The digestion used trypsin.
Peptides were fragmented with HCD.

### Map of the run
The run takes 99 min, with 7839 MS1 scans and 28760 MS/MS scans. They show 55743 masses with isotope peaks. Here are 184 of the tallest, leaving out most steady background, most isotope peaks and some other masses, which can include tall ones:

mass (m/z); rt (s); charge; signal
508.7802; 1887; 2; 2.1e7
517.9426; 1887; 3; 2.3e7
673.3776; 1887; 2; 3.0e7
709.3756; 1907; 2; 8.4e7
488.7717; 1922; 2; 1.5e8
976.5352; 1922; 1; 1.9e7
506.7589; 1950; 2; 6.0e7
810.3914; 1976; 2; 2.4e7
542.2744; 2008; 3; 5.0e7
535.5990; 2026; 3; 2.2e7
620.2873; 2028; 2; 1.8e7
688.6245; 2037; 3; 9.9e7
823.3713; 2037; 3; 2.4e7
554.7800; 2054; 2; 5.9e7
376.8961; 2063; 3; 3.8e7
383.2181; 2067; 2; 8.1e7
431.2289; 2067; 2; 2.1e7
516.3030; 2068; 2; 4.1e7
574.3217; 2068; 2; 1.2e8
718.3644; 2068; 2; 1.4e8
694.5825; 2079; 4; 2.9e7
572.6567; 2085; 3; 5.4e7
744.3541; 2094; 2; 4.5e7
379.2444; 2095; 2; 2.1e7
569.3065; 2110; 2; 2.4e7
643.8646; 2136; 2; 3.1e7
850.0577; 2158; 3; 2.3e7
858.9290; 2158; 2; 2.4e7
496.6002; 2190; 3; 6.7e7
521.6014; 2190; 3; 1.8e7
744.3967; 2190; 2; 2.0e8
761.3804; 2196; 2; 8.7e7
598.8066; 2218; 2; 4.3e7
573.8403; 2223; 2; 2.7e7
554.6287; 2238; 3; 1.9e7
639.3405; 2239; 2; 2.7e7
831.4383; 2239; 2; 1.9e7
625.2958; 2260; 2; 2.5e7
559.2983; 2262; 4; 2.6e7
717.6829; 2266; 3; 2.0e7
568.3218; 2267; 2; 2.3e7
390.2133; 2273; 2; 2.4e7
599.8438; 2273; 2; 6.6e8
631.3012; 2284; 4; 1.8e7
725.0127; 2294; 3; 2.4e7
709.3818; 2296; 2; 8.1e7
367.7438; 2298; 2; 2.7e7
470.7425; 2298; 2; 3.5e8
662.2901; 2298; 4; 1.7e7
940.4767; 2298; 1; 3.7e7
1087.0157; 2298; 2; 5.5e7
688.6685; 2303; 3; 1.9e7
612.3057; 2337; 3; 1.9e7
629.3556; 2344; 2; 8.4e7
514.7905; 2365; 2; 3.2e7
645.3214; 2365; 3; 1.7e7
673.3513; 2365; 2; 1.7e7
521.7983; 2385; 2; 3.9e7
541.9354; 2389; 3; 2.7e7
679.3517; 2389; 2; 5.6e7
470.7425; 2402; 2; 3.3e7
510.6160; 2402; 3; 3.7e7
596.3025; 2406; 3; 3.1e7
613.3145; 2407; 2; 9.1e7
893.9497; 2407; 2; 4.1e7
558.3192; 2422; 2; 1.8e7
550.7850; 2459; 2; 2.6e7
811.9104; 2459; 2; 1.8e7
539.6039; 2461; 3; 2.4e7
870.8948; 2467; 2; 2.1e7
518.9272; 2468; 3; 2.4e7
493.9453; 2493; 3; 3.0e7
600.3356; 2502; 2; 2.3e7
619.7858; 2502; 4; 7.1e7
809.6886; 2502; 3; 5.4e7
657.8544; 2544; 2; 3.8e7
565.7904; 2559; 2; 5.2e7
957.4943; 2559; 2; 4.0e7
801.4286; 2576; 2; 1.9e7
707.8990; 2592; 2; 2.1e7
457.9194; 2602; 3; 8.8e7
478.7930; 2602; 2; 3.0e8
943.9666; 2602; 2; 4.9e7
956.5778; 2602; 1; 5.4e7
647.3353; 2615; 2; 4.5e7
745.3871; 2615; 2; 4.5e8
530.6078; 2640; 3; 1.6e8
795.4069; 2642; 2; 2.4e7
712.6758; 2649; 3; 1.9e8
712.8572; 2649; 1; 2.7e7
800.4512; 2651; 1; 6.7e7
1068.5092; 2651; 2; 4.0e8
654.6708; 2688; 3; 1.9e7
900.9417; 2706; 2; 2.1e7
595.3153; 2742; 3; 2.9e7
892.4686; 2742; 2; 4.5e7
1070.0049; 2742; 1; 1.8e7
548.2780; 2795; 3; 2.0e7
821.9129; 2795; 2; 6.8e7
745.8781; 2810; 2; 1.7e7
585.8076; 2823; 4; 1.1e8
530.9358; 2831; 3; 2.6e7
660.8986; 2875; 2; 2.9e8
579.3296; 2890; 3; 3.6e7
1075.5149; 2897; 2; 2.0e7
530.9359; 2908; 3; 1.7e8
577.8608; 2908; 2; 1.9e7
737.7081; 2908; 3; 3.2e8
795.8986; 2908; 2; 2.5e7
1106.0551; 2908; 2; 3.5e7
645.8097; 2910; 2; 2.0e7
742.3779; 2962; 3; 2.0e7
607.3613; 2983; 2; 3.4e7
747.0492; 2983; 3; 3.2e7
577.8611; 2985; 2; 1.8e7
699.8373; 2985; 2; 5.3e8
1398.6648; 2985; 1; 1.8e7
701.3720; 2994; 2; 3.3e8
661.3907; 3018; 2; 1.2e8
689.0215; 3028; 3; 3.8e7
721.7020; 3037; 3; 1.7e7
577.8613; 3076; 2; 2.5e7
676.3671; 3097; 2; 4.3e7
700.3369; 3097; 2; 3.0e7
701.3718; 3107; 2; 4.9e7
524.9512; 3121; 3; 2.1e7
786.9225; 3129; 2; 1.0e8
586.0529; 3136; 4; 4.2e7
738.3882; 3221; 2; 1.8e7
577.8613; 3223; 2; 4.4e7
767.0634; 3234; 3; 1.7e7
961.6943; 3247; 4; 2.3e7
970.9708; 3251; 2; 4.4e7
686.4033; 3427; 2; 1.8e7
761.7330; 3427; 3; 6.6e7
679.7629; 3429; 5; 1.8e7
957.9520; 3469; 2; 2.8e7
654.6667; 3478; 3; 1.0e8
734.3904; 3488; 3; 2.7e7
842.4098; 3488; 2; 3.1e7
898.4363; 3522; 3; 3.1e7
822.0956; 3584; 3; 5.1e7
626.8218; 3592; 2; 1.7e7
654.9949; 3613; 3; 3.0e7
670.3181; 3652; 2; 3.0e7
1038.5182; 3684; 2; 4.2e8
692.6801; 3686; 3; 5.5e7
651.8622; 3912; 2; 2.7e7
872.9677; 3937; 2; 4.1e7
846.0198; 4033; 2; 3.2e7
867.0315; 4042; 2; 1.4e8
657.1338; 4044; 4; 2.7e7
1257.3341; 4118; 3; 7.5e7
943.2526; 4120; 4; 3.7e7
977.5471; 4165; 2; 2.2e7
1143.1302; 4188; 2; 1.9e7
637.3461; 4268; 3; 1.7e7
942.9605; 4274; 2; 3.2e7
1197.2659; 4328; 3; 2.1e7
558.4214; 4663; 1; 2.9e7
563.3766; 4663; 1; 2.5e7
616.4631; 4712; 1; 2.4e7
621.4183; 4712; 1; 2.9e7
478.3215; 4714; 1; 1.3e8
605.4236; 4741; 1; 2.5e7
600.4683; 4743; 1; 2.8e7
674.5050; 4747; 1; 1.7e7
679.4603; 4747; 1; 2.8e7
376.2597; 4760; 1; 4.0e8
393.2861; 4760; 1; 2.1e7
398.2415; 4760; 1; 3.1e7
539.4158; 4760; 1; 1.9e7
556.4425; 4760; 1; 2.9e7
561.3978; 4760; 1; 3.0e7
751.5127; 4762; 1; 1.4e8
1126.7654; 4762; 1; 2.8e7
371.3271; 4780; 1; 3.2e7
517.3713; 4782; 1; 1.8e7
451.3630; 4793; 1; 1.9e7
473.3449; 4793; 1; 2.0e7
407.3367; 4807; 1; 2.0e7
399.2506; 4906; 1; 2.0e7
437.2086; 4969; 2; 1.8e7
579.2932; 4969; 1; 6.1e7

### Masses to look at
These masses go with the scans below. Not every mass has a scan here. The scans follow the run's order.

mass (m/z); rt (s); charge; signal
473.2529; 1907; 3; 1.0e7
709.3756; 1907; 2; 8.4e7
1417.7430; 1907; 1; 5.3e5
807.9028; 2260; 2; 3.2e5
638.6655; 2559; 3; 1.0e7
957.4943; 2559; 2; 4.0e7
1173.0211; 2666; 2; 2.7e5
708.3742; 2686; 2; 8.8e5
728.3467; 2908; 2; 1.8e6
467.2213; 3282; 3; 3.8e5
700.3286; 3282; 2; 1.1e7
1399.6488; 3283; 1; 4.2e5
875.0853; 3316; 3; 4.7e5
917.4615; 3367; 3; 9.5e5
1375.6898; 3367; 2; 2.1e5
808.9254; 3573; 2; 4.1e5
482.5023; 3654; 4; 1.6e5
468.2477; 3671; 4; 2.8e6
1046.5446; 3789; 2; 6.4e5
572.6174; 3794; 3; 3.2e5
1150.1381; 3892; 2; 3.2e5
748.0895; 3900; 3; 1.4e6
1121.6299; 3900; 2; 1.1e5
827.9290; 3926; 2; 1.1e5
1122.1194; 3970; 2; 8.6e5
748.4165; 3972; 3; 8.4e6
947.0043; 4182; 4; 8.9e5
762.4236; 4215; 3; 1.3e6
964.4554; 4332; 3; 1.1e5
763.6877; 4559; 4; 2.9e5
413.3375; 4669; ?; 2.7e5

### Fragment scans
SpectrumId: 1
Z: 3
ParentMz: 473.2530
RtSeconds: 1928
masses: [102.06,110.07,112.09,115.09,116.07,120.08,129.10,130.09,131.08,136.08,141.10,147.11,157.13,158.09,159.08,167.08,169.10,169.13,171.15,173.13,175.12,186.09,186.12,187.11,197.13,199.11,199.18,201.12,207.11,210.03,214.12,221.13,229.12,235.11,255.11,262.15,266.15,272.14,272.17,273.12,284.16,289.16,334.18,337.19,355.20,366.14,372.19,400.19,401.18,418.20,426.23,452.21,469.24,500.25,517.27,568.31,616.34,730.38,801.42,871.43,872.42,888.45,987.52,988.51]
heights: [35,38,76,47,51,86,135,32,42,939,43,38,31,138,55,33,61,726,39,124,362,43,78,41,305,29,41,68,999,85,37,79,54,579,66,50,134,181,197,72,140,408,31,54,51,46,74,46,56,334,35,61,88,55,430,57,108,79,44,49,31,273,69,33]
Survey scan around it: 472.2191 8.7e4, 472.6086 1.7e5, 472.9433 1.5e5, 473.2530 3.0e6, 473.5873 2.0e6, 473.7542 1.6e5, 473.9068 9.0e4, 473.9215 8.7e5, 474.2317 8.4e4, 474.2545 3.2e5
Matches:
#1 AYVPVSANVVENR, probability 0.99
Fragment annotation: 207.11: a2, 136.08: imm Y, 169.13: internal VP-CO, 235.11: b2, 517.27: y4, 289.16: y2, 175.12: y1, 418.20: y3, 197.13: internal VP, 888.45: y8, 272.14: y2-NH3, 284.16: internal PVS, 158.09: y1-NH3, 266.15: internal PVS-H2O, 616.34: y5, 469.24: internal PVSAN, 730.38: y6, 186.12: internal NV-CO, 112.09: imm R-NH3, 372.19: internal VSAN, 273.12: internal SAN, 987.52: y9, 201.12: internal VE-CO, 255.11: internal SAN-H2O, 169.10: internal VS-H2O, 568.31: internal PVSANV, 401.18: y3-NH3, 159.08: internal SA, 500.25: y4-NH3, 229.12: internal VE, 355.20: internal PVSA, 871.43: y8-NH3, 400.19: y3-H2O, 801.42: y7, 186.09: internal AN, 131.08: internal SA-CO, 187.11: internal VS, 214.12: internal NV, 102.06: imm E, 334.18: b3

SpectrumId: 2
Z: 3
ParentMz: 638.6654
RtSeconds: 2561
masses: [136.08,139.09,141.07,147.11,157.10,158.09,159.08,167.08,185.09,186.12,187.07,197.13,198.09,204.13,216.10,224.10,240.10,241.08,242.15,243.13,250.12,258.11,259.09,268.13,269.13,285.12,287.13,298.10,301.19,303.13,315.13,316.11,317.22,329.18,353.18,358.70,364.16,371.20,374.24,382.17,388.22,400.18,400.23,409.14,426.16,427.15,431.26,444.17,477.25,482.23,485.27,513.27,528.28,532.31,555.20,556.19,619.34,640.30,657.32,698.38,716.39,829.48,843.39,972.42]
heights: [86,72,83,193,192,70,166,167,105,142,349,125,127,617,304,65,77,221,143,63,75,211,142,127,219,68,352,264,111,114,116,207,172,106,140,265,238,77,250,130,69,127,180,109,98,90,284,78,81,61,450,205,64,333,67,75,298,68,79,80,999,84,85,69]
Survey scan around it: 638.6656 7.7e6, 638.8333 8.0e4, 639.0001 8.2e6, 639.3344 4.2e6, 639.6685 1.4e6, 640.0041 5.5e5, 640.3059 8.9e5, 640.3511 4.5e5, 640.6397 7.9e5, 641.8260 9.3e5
Matches:
#1 ASQLQEGEEILPSTGGIGK, probability 0.99
Fragment annotation: 716.39: y8, 204.13: y2, 287.13: b3, 187.07: internal EG, 532.31: y6, 216.10: internal SQ, 619.34: y7, 431.26: y5, 358.70: y8++, 298.10: internal EGE-H2O, 374.24: y4, 241.08: internal EE-H2O, 269.13: b3-H2O, 258.11: internal QE, 316.11: internal EGE, 513.27: internal PSTGGI, 147.11: y1, 157.10: internal PS-CO, 317.22: y3, 167.08: internal PS-H2O, 159.08: b2, 242.15: internal QL, 259.09: internal EE, 186.12: y2-H2O, 400.18: internal PSTGG, 198.09: internal SQ-H2O, 315.13: internal QEG, 303.13: internal STGG, 329.18: internal SQL, 185.09: internal PS, 843.39: b8, 829.48: y9, 141.07: b2-H2O, 698.38: y8-H2O, 657.32: b6, 444.17: internal QEGE, 240.10: internal QE-H2O, 972.42: b9, 640.30: b6-NH3, 528.28: b5, 243.13: internal EI

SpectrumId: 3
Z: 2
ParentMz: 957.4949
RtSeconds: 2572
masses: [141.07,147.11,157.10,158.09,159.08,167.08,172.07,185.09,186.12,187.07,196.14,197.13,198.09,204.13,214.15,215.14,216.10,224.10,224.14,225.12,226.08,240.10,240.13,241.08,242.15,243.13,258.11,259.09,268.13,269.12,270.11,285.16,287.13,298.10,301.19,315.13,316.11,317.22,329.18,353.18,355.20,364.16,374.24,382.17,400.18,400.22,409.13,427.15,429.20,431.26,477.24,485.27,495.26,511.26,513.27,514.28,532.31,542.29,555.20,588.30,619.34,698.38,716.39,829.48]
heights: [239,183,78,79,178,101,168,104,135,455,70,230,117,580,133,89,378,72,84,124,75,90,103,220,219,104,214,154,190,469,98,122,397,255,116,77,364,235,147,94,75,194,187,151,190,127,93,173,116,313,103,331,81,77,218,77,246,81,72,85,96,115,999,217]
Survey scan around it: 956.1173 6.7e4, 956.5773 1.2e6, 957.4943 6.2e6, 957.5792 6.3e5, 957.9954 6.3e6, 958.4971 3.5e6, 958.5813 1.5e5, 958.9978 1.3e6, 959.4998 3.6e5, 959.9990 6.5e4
The same neutral mass as scan 2, in a different charge state and at about the same time. Recurring here: scan 2's y2, y3, y4, y5, y6, y7, y8 and y9.
Matches:
#1 ASQLQEGEEILPSTGGIGK, probability 0.99
Fragment annotation: 716.39: y8, 204.13: y2, 269.12: b3-H2O, 187.07: internal EG, 287.13: b3, 216.10: internal SQ, 316.11: internal EGE, 431.26: y5, 298.10: internal EGE-H2O, 532.31: y6, 141.07: b2-H2O, 317.22: y3, 241.08: internal EE-H2O, 242.15: internal QL, 513.27: internal PSTGGI, 829.48: y9, 258.11: internal QE, 400.18: internal PSTGG, 374.24: y4, 147.11: y1, 159.08: b2, 259.09: internal EE, 329.18: internal SQL, 186.12: y2-H2O, 214.15: internal QL-CO, 225.12: internal EI-H2O, 285.16: internal GGIG, 198.09: internal SQ-H2O, 429.20: internal GEEI, 698.38: y8-H2O, 185.09: internal PS, 243.13: internal EI, 167.08: internal PS-H2O, 270.11: b3-NH3, 619.34: y7, 240.10: internal QE-H2O, 215.14: internal EI-CO, 157.10: internal PS-CO, 315.13: internal QEG

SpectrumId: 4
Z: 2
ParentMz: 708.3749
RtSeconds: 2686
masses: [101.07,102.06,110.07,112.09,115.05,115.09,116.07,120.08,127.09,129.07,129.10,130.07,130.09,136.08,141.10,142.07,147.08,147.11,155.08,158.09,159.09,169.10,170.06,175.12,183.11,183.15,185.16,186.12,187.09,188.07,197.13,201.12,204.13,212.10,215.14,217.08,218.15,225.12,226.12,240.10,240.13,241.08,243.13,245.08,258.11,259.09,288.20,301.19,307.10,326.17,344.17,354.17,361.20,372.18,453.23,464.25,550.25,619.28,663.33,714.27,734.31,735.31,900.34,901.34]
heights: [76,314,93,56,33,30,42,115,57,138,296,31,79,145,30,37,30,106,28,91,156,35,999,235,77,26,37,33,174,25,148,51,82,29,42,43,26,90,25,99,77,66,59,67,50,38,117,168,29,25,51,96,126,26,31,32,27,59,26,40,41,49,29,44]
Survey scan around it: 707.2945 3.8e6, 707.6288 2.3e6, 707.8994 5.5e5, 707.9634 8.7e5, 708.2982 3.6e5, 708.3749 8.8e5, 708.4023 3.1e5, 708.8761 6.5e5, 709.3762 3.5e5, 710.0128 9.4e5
Matches:
#1 [Gln->pyro-Glu]-QIEVLEEKYPGK, probability 0.99
Fragment annotation: 102.06: imm E, 129.10: y1-H2O, 301.19: y3, 197.13: a2, 136.08: imm Y, 361.20: y6++, 147.11: y1, 354.17: b3, 225.12: b2, 204.13: y2, 130.09: y1-NH3, 101.07: imm Q, 186.12: y2-H2O, 464.25: y4, 453.23: b4, 550.25: internal EEKY, 372.18: internal LEE, 326.17: a3

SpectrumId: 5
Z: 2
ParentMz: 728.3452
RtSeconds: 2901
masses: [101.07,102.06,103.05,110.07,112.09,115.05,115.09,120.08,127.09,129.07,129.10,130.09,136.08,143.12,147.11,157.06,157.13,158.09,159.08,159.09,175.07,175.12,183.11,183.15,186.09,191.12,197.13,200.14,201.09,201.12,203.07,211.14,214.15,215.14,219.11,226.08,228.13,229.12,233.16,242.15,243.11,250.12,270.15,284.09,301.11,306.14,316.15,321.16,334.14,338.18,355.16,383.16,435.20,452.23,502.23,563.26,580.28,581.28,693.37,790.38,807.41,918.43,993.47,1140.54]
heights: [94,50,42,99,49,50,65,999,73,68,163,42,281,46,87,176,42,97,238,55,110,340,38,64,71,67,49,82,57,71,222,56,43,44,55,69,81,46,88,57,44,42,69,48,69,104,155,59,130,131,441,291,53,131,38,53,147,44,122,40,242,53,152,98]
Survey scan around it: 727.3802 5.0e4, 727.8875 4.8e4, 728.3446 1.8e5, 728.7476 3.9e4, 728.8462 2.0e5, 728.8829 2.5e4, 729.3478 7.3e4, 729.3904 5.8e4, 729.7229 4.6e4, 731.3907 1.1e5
Matches:
#1 SDLFE[Carbamidomethyl]NLQNYR, probability 0.90
Fragment annotation: 120.08: imm F, 175.12: y1, 136.08: imm Y, 807.41: y6, 203.07: b2, 316.15: b3, 993.47: y7, 580.28: y4, 338.18: y2, 452.23: y3, 334.14: internal FE[Carbamidomethyl], 693.37: y5, 175.07: a2, 306.14: internal FE[Carbamidomethyl]-CO, 1140.54: y8, 158.09: y1-NH3, 101.07: imm Q, 200.14: internal NL-CO, 228.13: internal NL, 201.12: internal DL-CO, 301.11: internal E[Carbamidomethyl]N, 321.16: y2-NH3, 242.15: internal LQ, 563.26: y4-NH3, 435.20: y3-NH3, 112.09: imm R-NH3, 229.12: internal DL, 243.11: internal QN, 214.15: internal LQ-CO, 790.38: y6-NH3

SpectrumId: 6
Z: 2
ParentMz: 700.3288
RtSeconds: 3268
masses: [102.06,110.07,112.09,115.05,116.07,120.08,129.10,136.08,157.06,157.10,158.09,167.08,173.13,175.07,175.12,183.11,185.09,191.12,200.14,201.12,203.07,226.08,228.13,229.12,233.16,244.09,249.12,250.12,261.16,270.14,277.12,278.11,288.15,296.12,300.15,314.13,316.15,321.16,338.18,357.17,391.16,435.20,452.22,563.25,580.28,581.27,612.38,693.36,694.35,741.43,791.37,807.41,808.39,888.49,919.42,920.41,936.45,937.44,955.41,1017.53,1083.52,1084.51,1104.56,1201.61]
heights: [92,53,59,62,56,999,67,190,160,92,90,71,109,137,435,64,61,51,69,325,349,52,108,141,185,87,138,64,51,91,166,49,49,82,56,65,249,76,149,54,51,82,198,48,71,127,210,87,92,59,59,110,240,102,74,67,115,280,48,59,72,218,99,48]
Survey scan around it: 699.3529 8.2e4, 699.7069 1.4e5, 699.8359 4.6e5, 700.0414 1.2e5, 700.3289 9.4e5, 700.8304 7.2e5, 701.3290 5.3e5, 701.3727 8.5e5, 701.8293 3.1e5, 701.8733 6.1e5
Relative to scan 5, this peptide measures about 56.03 Da lighter. Shared peaks include that scan's b2, b3, y1, y2 and y3. Moved by the same mass: scan 5's y7 to 937.44, y8 to 1084.51.
Matches:
#1 SDLFENLQ[Deamidated]NYR, probability 0.70
#2 SDLFEN[Deamidated]LQNYR, probability 0.25
Fragment annotation, assuming the first: 120.08: imm F, 175.12: y1, 203.07: b2, 201.12: internal DL-CO, 937.44: y7, 316.15: b3, 808.39: y6, 1084.51: y8, 452.22: y3, 136.08: imm Y, 233.16: internal LF-CO, 277.12: internal FE, 338.18: y2, 229.12: internal DL, 249.12: internal FE-CO, 175.07: a2, 581.27: y4, 228.13: internal NL, 102.06: imm E, 694.35: y5, 158.09: y1-NH3, 244.09: internal EN, 435.20: y3-NH3, 321.16: y2-NH3, 919.42: y7-H2O, 200.14: internal NL-CO, 920.41: y7-NH3, 250.12: internal NY-CO, 791.37: y6-NH3, 112.09: imm R-NH3, 357.17: internal ENL, 226.08: internal EN-H2O, 261.16: internal LF, 391.16: internal FEN, 288.15: a3, 278.11: internal NY, 563.25: y4-H2O

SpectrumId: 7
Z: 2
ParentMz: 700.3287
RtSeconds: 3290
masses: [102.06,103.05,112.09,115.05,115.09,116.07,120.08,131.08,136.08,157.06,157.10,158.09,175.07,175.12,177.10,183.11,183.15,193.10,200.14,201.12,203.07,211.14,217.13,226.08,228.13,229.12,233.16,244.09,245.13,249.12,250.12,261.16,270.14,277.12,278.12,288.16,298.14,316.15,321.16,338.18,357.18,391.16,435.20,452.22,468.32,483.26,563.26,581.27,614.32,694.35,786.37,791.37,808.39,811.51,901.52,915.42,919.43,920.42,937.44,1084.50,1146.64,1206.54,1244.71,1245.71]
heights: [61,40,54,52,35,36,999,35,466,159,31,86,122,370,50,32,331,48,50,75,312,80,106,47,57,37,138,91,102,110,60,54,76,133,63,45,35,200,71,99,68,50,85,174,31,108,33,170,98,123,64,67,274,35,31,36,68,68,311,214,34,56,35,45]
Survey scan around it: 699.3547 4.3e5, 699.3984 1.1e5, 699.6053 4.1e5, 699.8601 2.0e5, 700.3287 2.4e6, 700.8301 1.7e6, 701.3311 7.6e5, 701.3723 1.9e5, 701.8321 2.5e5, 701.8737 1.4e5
Relative to scan 5, the neutral mass is about 56.03 Da lighter. Recurring here: scan 5's b2, b3, y1, y2 and y3. Shifted by that mass: scan 5's y7 to 937.44, y8 to 1084.50.
Matches:
#1 SDLFENLQ[Deamidated]NYR, probability 0.99
Fragment annotation: 120.08: imm F, 136.08: imm Y, 175.12: y1, 203.07: b2, 937.44: y7, 808.39: y6, 1084.50: y8, 316.15: b3, 452.22: y3, 581.27: y4, 233.16: internal LF-CO, 277.12: internal FE, 694.35: y5, 175.07: a2, 249.12: internal FE-CO, 338.18: y2, 244.09: internal EN, 158.09: y1-NH3, 435.20: y3-NH3, 201.12: internal DL-CO, 321.16: y2-NH3, 920.42: y7-NH3, 357.18: internal ENL, 919.43: y7-H2O, 791.37: y6-NH3, 278.12: internal NY, 102.06: imm E, 250.12: internal NY-CO, 228.13: internal NL, 112.09: imm R-NH3, 261.16: internal LF, 391.16: internal FEN, 200.14: internal NL-CO, 226.08: internal EN-H2O, 288.16: a3, 229.12: internal DL, 298.14: b3-H2O, 563.26: y4-H2O

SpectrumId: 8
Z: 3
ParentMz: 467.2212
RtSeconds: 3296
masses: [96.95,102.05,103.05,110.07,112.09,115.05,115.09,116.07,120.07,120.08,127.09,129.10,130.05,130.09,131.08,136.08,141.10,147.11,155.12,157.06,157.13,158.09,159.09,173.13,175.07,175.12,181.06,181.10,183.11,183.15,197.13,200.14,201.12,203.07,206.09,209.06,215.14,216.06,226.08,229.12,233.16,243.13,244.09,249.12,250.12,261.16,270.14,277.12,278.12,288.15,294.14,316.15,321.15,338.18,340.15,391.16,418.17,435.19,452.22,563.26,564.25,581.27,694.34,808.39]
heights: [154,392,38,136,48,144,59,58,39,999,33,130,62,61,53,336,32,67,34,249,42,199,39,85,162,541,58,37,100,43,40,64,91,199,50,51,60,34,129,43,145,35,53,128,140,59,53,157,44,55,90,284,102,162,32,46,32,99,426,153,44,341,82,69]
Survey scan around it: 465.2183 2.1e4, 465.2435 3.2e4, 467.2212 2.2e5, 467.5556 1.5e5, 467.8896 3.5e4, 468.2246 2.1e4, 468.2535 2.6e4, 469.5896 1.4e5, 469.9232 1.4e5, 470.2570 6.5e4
The same neutral mass as scan 7, at another charge and at about the same time. Shared peaks include that scan's b2, b3, y1, y2, y3, y4, y5 and y6.
Matches:
#1 SDLFENLQ[Deamidated]NYR, probability 0.98
Fragment annotation: 120.08: imm F, 175.12: y1, 452.22: y3, 102.05: imm E, 581.27: y4, 136.08: imm Y, 316.15: b3, 158.09: y1-NH3, 203.07: b2, 338.18: y2, 175.07: a2, 277.12: internal FE, 563.26: y4-H2O, 233.16: internal LF-CO, 249.12: internal FE-CO, 321.15: y2-NH3, 435.19: y3-NH3, 201.12: internal DL-CO, 694.34: y5, 808.39: y6, 215.14: internal LQ[Deamidated]-CO, 261.16: internal LF, 288.15: a3, 112.09: imm R-NH3, 391.16: internal FEN, 229.12: internal DL, 243.13: internal LQ[Deamidated]

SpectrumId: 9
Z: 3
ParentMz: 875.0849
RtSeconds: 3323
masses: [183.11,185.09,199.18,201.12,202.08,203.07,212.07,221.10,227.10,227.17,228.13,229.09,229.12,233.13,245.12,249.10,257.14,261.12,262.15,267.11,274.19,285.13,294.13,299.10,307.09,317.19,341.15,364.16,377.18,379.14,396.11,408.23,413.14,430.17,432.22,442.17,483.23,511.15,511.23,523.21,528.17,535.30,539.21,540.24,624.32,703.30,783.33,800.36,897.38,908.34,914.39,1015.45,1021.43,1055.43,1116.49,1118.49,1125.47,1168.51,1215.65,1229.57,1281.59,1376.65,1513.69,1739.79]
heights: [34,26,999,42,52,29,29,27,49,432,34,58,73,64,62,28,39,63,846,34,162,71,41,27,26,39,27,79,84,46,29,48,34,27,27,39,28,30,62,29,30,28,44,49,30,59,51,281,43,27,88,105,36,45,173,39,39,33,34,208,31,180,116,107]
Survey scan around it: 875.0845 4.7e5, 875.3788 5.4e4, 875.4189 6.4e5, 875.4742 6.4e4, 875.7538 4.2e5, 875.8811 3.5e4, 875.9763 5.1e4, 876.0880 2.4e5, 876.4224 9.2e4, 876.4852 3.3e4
Matches:
#1 IIIDSNNNPEHFLTTNPYYDSR, probability 0.99
Fragment annotation: 199.18: a2, 262.15: y2, 227.17: b2, 800.36: y6, 1229.57: y10, 1376.65: y11, 1116.49: y9, 1513.69: y12, 1739.79: y14, 1015.45: y8, 914.39: y7, 377.18: y3, 364.16: internal PEH, 229.12: internal ID, 285.13: internal HF, 233.13: internal PY-CO, 261.12: internal PY, 511.23: internal PEHF, 245.12: y2-NH3, 703.30: y5, 229.09: internal NN, 202.08: internal SN, 783.33: y6-NH3, 540.24: y4, 227.10: internal PE, 539.21: internal PYYD, 897.38: y7-NH3, 201.12: internal ID-CO, 257.14: internal HF-CO, 267.11: internal EH, 624.32: internal PEHFL, 203.07: internal DS, 523.21: y4-NH3, 249.10: internal EH-H2O, 430.17: internal SNNN, 341.15: internal NPE

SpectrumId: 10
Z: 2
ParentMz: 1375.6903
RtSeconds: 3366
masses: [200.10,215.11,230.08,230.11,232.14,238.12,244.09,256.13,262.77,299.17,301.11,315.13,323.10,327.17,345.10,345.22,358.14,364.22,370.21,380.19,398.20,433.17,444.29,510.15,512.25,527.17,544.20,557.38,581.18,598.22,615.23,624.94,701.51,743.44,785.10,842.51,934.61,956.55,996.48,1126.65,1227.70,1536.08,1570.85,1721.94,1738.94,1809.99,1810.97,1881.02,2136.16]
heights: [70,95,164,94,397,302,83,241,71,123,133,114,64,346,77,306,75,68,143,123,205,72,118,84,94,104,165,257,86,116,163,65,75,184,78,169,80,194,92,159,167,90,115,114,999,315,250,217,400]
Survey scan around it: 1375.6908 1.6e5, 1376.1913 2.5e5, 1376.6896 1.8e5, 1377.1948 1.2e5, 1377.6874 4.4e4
Matches:
#1 ADNDQAPSAAAPASQQTGLNVGELVIGR, probability 0.99
Fragment annotation: 1738.94: y17, 2136.16: y22, 232.14: y2, 327.17: internal APSA, 1809.99: y18, 345.22: y3, 238.12: internal APS-H2O, 557.38: y5, 256.13: internal APS, 1881.02: y19, 398.20: internal PSAAA, 956.55: y9, 743.44: y7, 842.51: y8, 1227.70: y12, 544.20: b5, 230.08: internal DN, 615.23: b6, 1126.65: y11, 301.11: b3, 444.29: y4, 598.22: b6-NH3, 1570.85: y15, 315.13: internal DQA, 1721.94: y17-NH3, 527.17: b5-NH3, 215.11: y2-NH3, 230.11: internal QT, 512.25: internal PASQQ, 244.09: internal DQ, 345.10: internal DND, 358.14: internal NDQ, 200.10: internal QA

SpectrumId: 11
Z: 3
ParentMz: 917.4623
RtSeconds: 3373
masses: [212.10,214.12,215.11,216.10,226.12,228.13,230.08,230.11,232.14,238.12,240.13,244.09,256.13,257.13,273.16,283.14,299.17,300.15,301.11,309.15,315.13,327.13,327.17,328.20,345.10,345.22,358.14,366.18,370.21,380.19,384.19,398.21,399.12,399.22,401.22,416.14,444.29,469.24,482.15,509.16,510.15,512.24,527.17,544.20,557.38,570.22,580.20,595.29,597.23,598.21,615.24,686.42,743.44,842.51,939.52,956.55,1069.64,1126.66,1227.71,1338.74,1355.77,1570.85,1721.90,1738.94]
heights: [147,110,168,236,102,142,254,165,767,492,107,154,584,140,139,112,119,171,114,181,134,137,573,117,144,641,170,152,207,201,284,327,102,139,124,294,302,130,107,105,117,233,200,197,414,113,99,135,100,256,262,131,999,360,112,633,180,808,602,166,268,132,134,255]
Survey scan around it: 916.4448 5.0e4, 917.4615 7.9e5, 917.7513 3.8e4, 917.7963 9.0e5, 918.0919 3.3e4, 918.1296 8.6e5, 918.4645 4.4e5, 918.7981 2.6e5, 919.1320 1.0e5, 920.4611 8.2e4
The same neutral mass as scan 10, in a different charge state and at about the same time. Recurring here: scan 10's y5, y7, y8, y9, y11, y12, y15 and y17.
Matches:
#1 ADNDQAPSAAAPASQQTGLNVGELVIGR, probability 0.99
Fragment annotation: 743.44: y7, 1126.66: y11, 232.14: y2, 345.22: y3, 956.55: y9, 1227.71: y12, 256.13: internal APS, 327.17: internal APSA, 238.12: internal APS-H2O, 557.38: y5, 842.51: y8, 398.21: internal PSAAA, 444.29: y4, 416.14: b4, 384.19: internal QAPS, 1355.77: y13, 615.24: b6, 598.21: b6-NH3, 1738.94: y17, 230.08: internal DN, 216.10: internal SQ, 512.24: internal PASQQ, 527.17: b5-NH3, 544.20: b5, 1069.64: y10, 300.15: internal GEL, 358.14: internal NDQ, 215.11: y2-NH3, 1338.74: y13-NH3, 230.11: internal QT, 244.09: internal DQ, 212.10: internal QT-H2O, 345.10: internal DND, 228.13: internal LN, 257.13: internal QQ, 399.22: internal VGEL, 1721.90: y17-NH3, 315.13: internal DQA, 1570.85: y15, 686.42: y6, 328.20: y3-NH3, 301.11: b3, 939.52: y9-NH3, 214.12: internal NV, 240.13: internal AAP, 399.12: b4-NH3, 597.23: b6-H2O

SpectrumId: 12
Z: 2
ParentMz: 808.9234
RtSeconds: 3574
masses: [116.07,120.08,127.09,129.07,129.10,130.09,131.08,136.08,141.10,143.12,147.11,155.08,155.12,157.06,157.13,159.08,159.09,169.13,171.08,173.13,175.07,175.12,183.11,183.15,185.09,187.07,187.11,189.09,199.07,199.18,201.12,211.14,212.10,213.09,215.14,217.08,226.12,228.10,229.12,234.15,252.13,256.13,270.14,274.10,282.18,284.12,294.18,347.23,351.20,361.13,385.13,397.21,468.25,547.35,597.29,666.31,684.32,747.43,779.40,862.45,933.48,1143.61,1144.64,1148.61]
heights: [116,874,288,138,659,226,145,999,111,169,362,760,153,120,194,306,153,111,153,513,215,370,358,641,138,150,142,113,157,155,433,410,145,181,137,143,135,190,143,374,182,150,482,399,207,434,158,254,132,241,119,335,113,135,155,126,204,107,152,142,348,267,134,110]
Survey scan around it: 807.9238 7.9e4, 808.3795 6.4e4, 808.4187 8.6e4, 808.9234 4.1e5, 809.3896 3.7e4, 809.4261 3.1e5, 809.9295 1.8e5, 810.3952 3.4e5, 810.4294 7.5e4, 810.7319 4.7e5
Matches:
#1 LSSADPIADAESIISK, probability 0.99
Fragment annotation: 129.10: y1-H2O, 173.13: a2, 270.14: b3-H2O, 284.12: internal ADP, 201.12: b2, 274.10: internal SAD, 234.15: y2, 147.11: y1, 183.11: b2-H2O, 933.48: y9, 397.21: internal ADPI, 1143.61: y11, 347.23: y3, 361.13: internal SSAD, 130.09: y1-NH3, 282.18: internal PIA, 597.29: internal PIADAE, 862.45: y8, 547.35: y5, 468.25: internal PIADA, 747.43: y7

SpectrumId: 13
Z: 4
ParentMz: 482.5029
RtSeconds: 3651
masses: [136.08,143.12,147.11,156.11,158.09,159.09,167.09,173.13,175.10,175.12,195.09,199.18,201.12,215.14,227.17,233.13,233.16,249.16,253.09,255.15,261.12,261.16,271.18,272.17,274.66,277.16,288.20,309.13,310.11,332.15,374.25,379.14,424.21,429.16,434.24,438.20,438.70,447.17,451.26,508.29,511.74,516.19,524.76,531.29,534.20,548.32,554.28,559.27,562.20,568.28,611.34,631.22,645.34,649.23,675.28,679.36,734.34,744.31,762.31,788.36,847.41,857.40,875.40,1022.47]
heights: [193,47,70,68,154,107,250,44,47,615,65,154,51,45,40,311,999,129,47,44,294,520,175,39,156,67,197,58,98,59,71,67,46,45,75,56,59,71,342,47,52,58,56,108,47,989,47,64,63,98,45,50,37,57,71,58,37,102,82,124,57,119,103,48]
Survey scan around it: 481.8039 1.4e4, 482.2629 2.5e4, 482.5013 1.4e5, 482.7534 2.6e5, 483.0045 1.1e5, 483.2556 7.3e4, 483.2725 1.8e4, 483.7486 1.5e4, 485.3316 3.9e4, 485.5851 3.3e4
Matches: no peptide assigned

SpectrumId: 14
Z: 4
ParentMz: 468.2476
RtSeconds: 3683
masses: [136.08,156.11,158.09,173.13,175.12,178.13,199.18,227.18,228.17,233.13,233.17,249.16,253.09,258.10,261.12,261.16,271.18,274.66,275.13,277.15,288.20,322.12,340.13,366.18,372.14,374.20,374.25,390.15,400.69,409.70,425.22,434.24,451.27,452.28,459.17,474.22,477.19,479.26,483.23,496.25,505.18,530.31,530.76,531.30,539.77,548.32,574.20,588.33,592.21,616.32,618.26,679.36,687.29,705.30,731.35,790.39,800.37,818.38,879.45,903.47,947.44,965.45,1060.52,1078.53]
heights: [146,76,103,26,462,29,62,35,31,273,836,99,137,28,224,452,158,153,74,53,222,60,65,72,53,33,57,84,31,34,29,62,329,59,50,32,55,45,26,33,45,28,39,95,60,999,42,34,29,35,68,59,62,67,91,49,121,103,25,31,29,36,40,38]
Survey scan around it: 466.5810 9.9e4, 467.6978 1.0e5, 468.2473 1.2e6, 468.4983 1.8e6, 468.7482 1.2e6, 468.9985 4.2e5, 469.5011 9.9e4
Matches:
#1 LFLLDHHDSIMPYLR, probability 0.98
Fragment annotation: 548.32: y4, 233.17: a2, 175.12: y1, 261.16: b2, 451.27: y3, 233.13: internal PY-CO, 261.12: internal PY, 288.20: y2, 271.18: y2-NH3, 274.66: y4++, 136.08: imm Y, 253.09: internal DH, 158.09: y1-NH3, 249.16: internal YL-CO, 531.30: y4-NH3, 390.15: internal DHH, 275.13: internal HH, 366.18: internal LDH, 340.13: internal HDS, 199.18: internal LL-CO, 434.24: y3-NH3, 539.77: b9++, 322.12: internal HDS-H2O, 679.36: y5, 374.25: b3, 477.19: internal HHDS, 277.15: internal YL, 479.26: internal LLDH, 505.18: internal DHHD, 1060.52: b9-H2O, 530.76: b9-H2O++, 1078.53: b9, 227.18: internal LL, 496.25: b8++, 530.31: y4-H2O

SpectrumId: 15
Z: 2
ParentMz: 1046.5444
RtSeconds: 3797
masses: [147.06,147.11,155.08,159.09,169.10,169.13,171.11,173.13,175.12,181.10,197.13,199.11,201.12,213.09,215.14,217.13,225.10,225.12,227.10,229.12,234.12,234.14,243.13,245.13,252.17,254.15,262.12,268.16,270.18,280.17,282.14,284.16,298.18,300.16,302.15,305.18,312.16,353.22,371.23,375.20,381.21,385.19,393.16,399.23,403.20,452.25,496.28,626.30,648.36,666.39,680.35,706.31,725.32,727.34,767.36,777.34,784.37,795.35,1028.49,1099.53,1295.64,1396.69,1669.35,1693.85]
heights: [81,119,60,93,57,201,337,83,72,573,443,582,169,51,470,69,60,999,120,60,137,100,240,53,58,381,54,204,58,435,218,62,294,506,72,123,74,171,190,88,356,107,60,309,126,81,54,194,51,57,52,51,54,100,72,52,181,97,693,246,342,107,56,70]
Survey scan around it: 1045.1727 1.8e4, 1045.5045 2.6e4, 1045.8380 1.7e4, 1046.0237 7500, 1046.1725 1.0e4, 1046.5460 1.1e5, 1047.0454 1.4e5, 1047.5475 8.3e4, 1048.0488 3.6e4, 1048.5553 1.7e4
Matches: no confident match

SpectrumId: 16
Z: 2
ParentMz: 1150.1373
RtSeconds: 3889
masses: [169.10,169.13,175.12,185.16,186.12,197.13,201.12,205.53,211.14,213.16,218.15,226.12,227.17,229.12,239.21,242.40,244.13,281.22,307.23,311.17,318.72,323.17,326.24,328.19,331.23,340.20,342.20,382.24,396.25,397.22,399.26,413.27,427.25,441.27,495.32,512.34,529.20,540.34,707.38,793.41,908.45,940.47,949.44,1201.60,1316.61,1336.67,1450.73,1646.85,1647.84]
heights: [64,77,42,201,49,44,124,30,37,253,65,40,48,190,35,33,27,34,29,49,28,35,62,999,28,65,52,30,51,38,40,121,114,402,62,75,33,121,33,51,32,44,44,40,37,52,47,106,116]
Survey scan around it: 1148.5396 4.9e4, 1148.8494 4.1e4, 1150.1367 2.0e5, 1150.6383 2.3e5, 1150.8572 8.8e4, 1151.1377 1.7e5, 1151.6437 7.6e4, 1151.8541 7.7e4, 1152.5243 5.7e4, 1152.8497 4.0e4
Matches:
#1 LVDLVIPVNGPGK[Carbamidomethyl]FEAFDLAK, probability 0.70
Fragment annotation: 328.19: b3, 441.27: b4, 213.16: b2, 185.16: a2, 229.12: internal DL, 201.12: y2-NH3, 540.34: b5, 413.27: a4, 427.25: internal VDLV, 1646.85: y15, 169.13: internal PV-CO, 512.34: a5, 340.20: internal PGK[Carbamidomethyl], 218.15: y2, 326.24: internal LVI, 793.41: y7, 311.17: internal PVN, 1450.73: y13, 940.47: y8, 197.13: internal PV, 397.22: internal GPGK[Carbamidomethyl], 211.14: internal IP, 331.23: y3

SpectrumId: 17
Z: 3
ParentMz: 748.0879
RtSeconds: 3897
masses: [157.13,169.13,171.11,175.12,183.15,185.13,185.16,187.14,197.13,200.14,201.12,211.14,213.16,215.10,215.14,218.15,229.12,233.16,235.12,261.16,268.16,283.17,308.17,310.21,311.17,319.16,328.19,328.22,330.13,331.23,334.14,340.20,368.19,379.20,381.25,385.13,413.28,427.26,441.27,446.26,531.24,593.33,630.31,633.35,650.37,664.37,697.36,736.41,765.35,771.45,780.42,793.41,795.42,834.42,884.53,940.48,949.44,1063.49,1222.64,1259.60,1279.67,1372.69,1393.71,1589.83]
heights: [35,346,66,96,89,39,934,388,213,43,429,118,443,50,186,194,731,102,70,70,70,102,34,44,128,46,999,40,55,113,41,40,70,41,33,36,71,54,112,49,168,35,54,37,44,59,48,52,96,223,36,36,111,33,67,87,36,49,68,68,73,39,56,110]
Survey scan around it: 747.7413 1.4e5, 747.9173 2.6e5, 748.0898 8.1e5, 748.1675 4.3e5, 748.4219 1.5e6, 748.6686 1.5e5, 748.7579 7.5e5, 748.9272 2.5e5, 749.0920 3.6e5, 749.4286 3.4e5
Matches:
#1 LVDLVIPVNGPGKFEAFDLAK, probability 0.99
Fragment annotation: 328.19: b3, 185.16: a2, 229.12: internal DL, 213.16: b2, 201.12: y2-NH3, 169.13: internal PV-CO, 197.13: internal PV, 218.15: y2, 311.17: internal PVN, 211.14: internal IP, 331.23: y3, 441.27: b4, 795.42: y15++, 1589.83: y15, 283.17: internal PGK, 183.15: internal IP-CO, 940.48: y8, 1279.67: y12, 413.28: a4, 368.19: internal PVNG, 1222.64: y11, 664.37: y6, 1393.71: y13, 427.26: internal VDLV, 215.10: internal VD, 446.26: y4, 697.36: y13++, 310.21: internal VIP, 200.14: y2-H2O, 334.14: internal AFD, 340.20: internal GPGK, 185.13: internal LA, 793.41: y7, 157.13: internal LA-CO, 593.33: y5

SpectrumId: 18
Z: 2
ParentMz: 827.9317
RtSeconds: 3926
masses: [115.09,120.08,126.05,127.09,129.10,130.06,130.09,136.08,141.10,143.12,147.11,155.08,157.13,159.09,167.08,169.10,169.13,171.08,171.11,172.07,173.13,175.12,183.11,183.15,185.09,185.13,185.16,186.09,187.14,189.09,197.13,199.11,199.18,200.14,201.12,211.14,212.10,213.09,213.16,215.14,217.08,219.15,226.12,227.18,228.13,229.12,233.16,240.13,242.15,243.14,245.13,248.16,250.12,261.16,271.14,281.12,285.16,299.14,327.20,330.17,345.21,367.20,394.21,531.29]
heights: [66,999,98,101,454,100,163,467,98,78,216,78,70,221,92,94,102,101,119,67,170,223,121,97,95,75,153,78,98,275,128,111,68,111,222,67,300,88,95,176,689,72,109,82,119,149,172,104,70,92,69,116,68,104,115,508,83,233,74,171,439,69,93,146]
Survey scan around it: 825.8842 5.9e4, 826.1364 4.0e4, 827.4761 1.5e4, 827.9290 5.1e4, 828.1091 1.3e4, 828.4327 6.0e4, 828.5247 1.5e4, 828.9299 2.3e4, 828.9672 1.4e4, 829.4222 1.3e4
Matches:
#1 SELFANYVSIWPTK, probability 0.90
Fragment annotation: 120.08: imm F, 217.08: b2, 136.08: imm Y, 129.10: y1-H2O, 345.21: y3, 189.09: a2, 159.09: imm W, 147.11: y1, 330.17: b3, 130.09: y1-NH3, 531.29: y4, 248.16: y2, 327.20: y3-H2O

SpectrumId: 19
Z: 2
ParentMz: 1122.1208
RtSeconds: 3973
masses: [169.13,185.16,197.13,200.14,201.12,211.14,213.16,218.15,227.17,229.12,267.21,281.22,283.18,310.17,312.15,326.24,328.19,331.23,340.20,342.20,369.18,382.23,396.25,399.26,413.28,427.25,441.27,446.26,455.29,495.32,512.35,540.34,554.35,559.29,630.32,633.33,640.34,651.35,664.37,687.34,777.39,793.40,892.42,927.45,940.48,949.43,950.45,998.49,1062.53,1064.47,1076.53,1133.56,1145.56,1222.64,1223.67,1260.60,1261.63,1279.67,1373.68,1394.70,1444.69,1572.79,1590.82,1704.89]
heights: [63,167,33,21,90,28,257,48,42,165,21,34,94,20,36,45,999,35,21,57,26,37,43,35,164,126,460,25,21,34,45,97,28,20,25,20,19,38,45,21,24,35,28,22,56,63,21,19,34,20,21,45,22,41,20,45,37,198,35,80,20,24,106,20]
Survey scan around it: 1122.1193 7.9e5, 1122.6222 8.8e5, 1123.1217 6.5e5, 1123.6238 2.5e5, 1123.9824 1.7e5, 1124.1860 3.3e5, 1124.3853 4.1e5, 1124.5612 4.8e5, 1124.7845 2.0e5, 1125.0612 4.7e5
Against scan 17, the neutral mass is about 0.99 Da heavier. The peaks in common include that scan's y2, y3, y4, y6, y7, y8, y11 and y12. Moved by the same mass: scan 17's y13 to 1394.70, y15 to 1590.82.
Matches:
#1 LVDLVIPVN[Deamidated]GPGKFEAFDLAK, probability 0.99
Fragment annotation: 328.19: b3, 441.27: b4, 213.16: b2, 1279.67: y12, 185.16: a2, 229.12: internal DL, 413.28: a4, 427.25: internal VDLV, 1590.82: y15, 540.34: b5, 283.18: internal PGK, 201.12: y2-NH3, 1394.70: y13, 169.13: internal PV-CO, 940.48: y8, 218.15: y2, 326.24: internal LVI, 664.37: y6, 512.35: a5, 1222.64: y11, 312.15: internal PVN[Deamidated], 331.23: y3, 793.40: y7, 197.13: internal PV, 211.14: internal IP, 369.18: internal PVN[Deamidated]G, 630.32: internal PGKFEA, 446.26: y4, 1572.79: y15-H2O, 200.14: y2-H2O, 340.20: internal GPGK, 310.17: b3-H2O, 559.29: internal PGKFE, 640.34: y12++

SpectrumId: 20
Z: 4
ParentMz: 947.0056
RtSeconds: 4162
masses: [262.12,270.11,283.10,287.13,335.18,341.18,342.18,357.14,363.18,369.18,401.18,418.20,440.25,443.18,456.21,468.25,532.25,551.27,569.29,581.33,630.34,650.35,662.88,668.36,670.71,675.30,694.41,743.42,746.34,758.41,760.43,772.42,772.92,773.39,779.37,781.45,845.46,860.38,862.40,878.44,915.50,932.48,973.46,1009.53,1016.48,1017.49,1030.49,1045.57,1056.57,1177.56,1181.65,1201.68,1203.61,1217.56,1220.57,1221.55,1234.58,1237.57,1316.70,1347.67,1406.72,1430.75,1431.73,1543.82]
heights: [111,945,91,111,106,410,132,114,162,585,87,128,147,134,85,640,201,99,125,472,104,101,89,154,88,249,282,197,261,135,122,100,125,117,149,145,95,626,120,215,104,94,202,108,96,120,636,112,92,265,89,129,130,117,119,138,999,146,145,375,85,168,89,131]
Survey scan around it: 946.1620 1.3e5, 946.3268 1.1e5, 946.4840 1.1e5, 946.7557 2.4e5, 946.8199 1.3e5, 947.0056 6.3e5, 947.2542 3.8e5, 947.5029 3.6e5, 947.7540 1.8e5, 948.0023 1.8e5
Matches:
#1 LSPGDVFVIPAGHPVAINASSDLNLIGLGINAENNER isolated at M+1, probability 0.45
#2 LSPGDVFVIPAGHPVAINASSDLN[Deamidated]LIGLGINAENNER, probability 0.05
Fragment annotation, assuming the first: 532.25: y4, 418.20: y3, 569.29: b6, 1017.49: y9 isotope, 287.13: y2-NH3, 650.35: y12++, 1016.48: y9, 401.18: y3-NH3

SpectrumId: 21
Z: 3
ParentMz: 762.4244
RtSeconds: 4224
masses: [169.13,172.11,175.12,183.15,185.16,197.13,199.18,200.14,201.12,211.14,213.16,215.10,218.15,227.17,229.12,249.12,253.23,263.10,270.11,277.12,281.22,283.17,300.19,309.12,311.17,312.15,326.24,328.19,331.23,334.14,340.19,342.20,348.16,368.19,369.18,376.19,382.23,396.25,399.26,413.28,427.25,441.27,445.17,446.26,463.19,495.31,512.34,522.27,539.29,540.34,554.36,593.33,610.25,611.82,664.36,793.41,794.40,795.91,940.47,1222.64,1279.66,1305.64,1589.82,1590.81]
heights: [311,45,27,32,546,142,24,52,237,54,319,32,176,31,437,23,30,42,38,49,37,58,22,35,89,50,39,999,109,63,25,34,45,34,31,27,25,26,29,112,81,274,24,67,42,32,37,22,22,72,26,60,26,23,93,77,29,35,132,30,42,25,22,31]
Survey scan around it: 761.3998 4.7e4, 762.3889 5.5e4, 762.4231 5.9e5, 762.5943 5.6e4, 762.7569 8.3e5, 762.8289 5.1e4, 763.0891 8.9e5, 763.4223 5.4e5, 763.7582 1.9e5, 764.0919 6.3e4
Matches: no reliable match

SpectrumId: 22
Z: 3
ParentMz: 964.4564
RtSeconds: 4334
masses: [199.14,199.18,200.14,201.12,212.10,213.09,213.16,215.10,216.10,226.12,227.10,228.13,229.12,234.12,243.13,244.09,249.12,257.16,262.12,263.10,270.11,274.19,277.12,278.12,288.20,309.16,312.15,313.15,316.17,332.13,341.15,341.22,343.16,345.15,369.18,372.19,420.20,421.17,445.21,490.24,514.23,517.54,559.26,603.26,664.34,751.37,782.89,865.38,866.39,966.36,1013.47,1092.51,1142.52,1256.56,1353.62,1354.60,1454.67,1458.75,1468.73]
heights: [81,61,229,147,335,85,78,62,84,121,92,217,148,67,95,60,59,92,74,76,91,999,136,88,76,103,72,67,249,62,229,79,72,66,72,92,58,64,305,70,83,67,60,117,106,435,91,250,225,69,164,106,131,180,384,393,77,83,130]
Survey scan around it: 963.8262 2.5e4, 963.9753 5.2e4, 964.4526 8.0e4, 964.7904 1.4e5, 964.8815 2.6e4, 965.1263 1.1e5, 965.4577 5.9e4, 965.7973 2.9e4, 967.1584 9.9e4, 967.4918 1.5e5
Matches:
#1 VVPAFESAFDLNFTPNEFDSFQDVR, probability 0.90
Fragment annotation: 274.19: y2, 751.37: y6, 1353.62: y11, 445.21: internal PAFE, 316.17: internal PAF, 341.15: internal PNE, 866.39: y7, 1256.56: y10, 1013.47: y8, 1142.52: y9, 664.34: y5, 257.16: y2-NH3, 372.19: y3-NH3, 199.14: b2, 1454.67: y12, 313.15: internal TPN, 421.17: internal SAFD

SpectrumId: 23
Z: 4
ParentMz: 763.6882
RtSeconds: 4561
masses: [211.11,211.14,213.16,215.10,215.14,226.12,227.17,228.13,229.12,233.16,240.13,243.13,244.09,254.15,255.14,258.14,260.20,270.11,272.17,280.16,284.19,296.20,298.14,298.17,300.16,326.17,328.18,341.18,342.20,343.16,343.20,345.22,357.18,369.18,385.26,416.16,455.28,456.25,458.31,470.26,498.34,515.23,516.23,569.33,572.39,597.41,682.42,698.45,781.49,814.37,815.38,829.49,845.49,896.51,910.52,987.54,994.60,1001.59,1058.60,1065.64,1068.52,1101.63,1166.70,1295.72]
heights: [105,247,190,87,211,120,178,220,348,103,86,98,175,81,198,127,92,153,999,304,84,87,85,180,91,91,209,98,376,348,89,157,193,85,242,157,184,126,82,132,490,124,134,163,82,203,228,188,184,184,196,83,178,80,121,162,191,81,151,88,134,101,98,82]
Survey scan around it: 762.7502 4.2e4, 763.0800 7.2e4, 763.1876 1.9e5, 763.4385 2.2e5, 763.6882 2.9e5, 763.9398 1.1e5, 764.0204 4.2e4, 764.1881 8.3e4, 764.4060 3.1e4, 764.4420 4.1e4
Matches:
#1 VQDLLLLDVTPLSLGLETAGGVM[Oxidation]TVLIPR isolated at M+2, probability 0.99
Fragment annotation: 272.17: y2, 498.34: y4, 342.20: internal DLL, 343.16: b3, 280.16: internal VTP-H2O, 385.26: y3, 228.13: b2, 328.18: internal LDV, 597.41: y5, 255.14: y2-NH3, 357.18: internal QDL, 994.60: y10-CH4SO, 698.45: y6, 781.49: y7-CH4SO, 455.28: internal DLLL, 298.17: internal VTP, 845.49: y7, 569.33: b5, 1058.60: y10, 470.26: internal QDLL, 258.14: internal SLG, 456.25: b4, 910.52: b8, 211.11: b2-NH3, 300.16: internal GLE, 1065.64: y11-CH4SO, 240.13: internal SLG-H2O, 1295.72: y13-CH4SO, 1001.59: y9

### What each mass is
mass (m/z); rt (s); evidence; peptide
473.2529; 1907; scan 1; AYVPVSANVVENR
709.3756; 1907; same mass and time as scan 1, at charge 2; AYVPVSANVVENR
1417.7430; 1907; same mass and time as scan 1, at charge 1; AYVPVSANVVENR
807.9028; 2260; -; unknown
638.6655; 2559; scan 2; ASQLQEGEEILPSTGGIGK
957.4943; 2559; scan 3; ASQLQEGEEILPSTGGIGK
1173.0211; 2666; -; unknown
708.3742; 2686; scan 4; [Gln->pyro-Glu]-QIEVLEEKYPGK
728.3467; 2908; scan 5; SDLFE[Carbamidomethyl]NLQNYR
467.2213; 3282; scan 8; SDLFENLQ[Deamidated]NYR
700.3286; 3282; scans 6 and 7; SDLFENLQ[Deamidated]NYR
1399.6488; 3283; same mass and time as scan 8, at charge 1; SDLFENLQ[Deamidated]NYR
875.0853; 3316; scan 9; IIIDSNNNPEHFLTTNPYYDSR
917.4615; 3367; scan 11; ADNDQAPSAAAPASQQTGLNVGELVIGR
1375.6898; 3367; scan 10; ADNDQAPSAAAPASQQTGLNVGELVIGR
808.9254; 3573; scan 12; LSSADPIADAESIISK
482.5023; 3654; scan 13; unknown
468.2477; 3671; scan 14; LFLLDHHDSIMPYLR
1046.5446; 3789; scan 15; unknown
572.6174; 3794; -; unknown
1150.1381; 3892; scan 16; LVDLVIPVNGPGK[Carbamidomethyl]FEAFDLAK (uncertain)
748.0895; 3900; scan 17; LVDLVIPVNGPGKFEAFDLAK
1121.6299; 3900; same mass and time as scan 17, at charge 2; LVDLVIPVNGPGKFEAFDLAK
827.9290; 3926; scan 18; SELFANYVSIWPTK
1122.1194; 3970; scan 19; LVDLVIPVN[Deamidated]GPGKFEAFDLAK
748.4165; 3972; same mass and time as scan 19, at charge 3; LVDLVIPVN[Deamidated]GPGKFEAFDLAK
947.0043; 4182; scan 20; LSPGDVFVIPAGHPVAINASSDLNLIGLGINAENNER isolated at M+1 (only a guess)
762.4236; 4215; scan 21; unknown
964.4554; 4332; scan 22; VVPAFESAFDLNFTPNEFDSFQDVR
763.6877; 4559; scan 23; VQDLLLLDVTPLSLGLETAGGVM[Oxidation]TVLIPR isolated at M+2
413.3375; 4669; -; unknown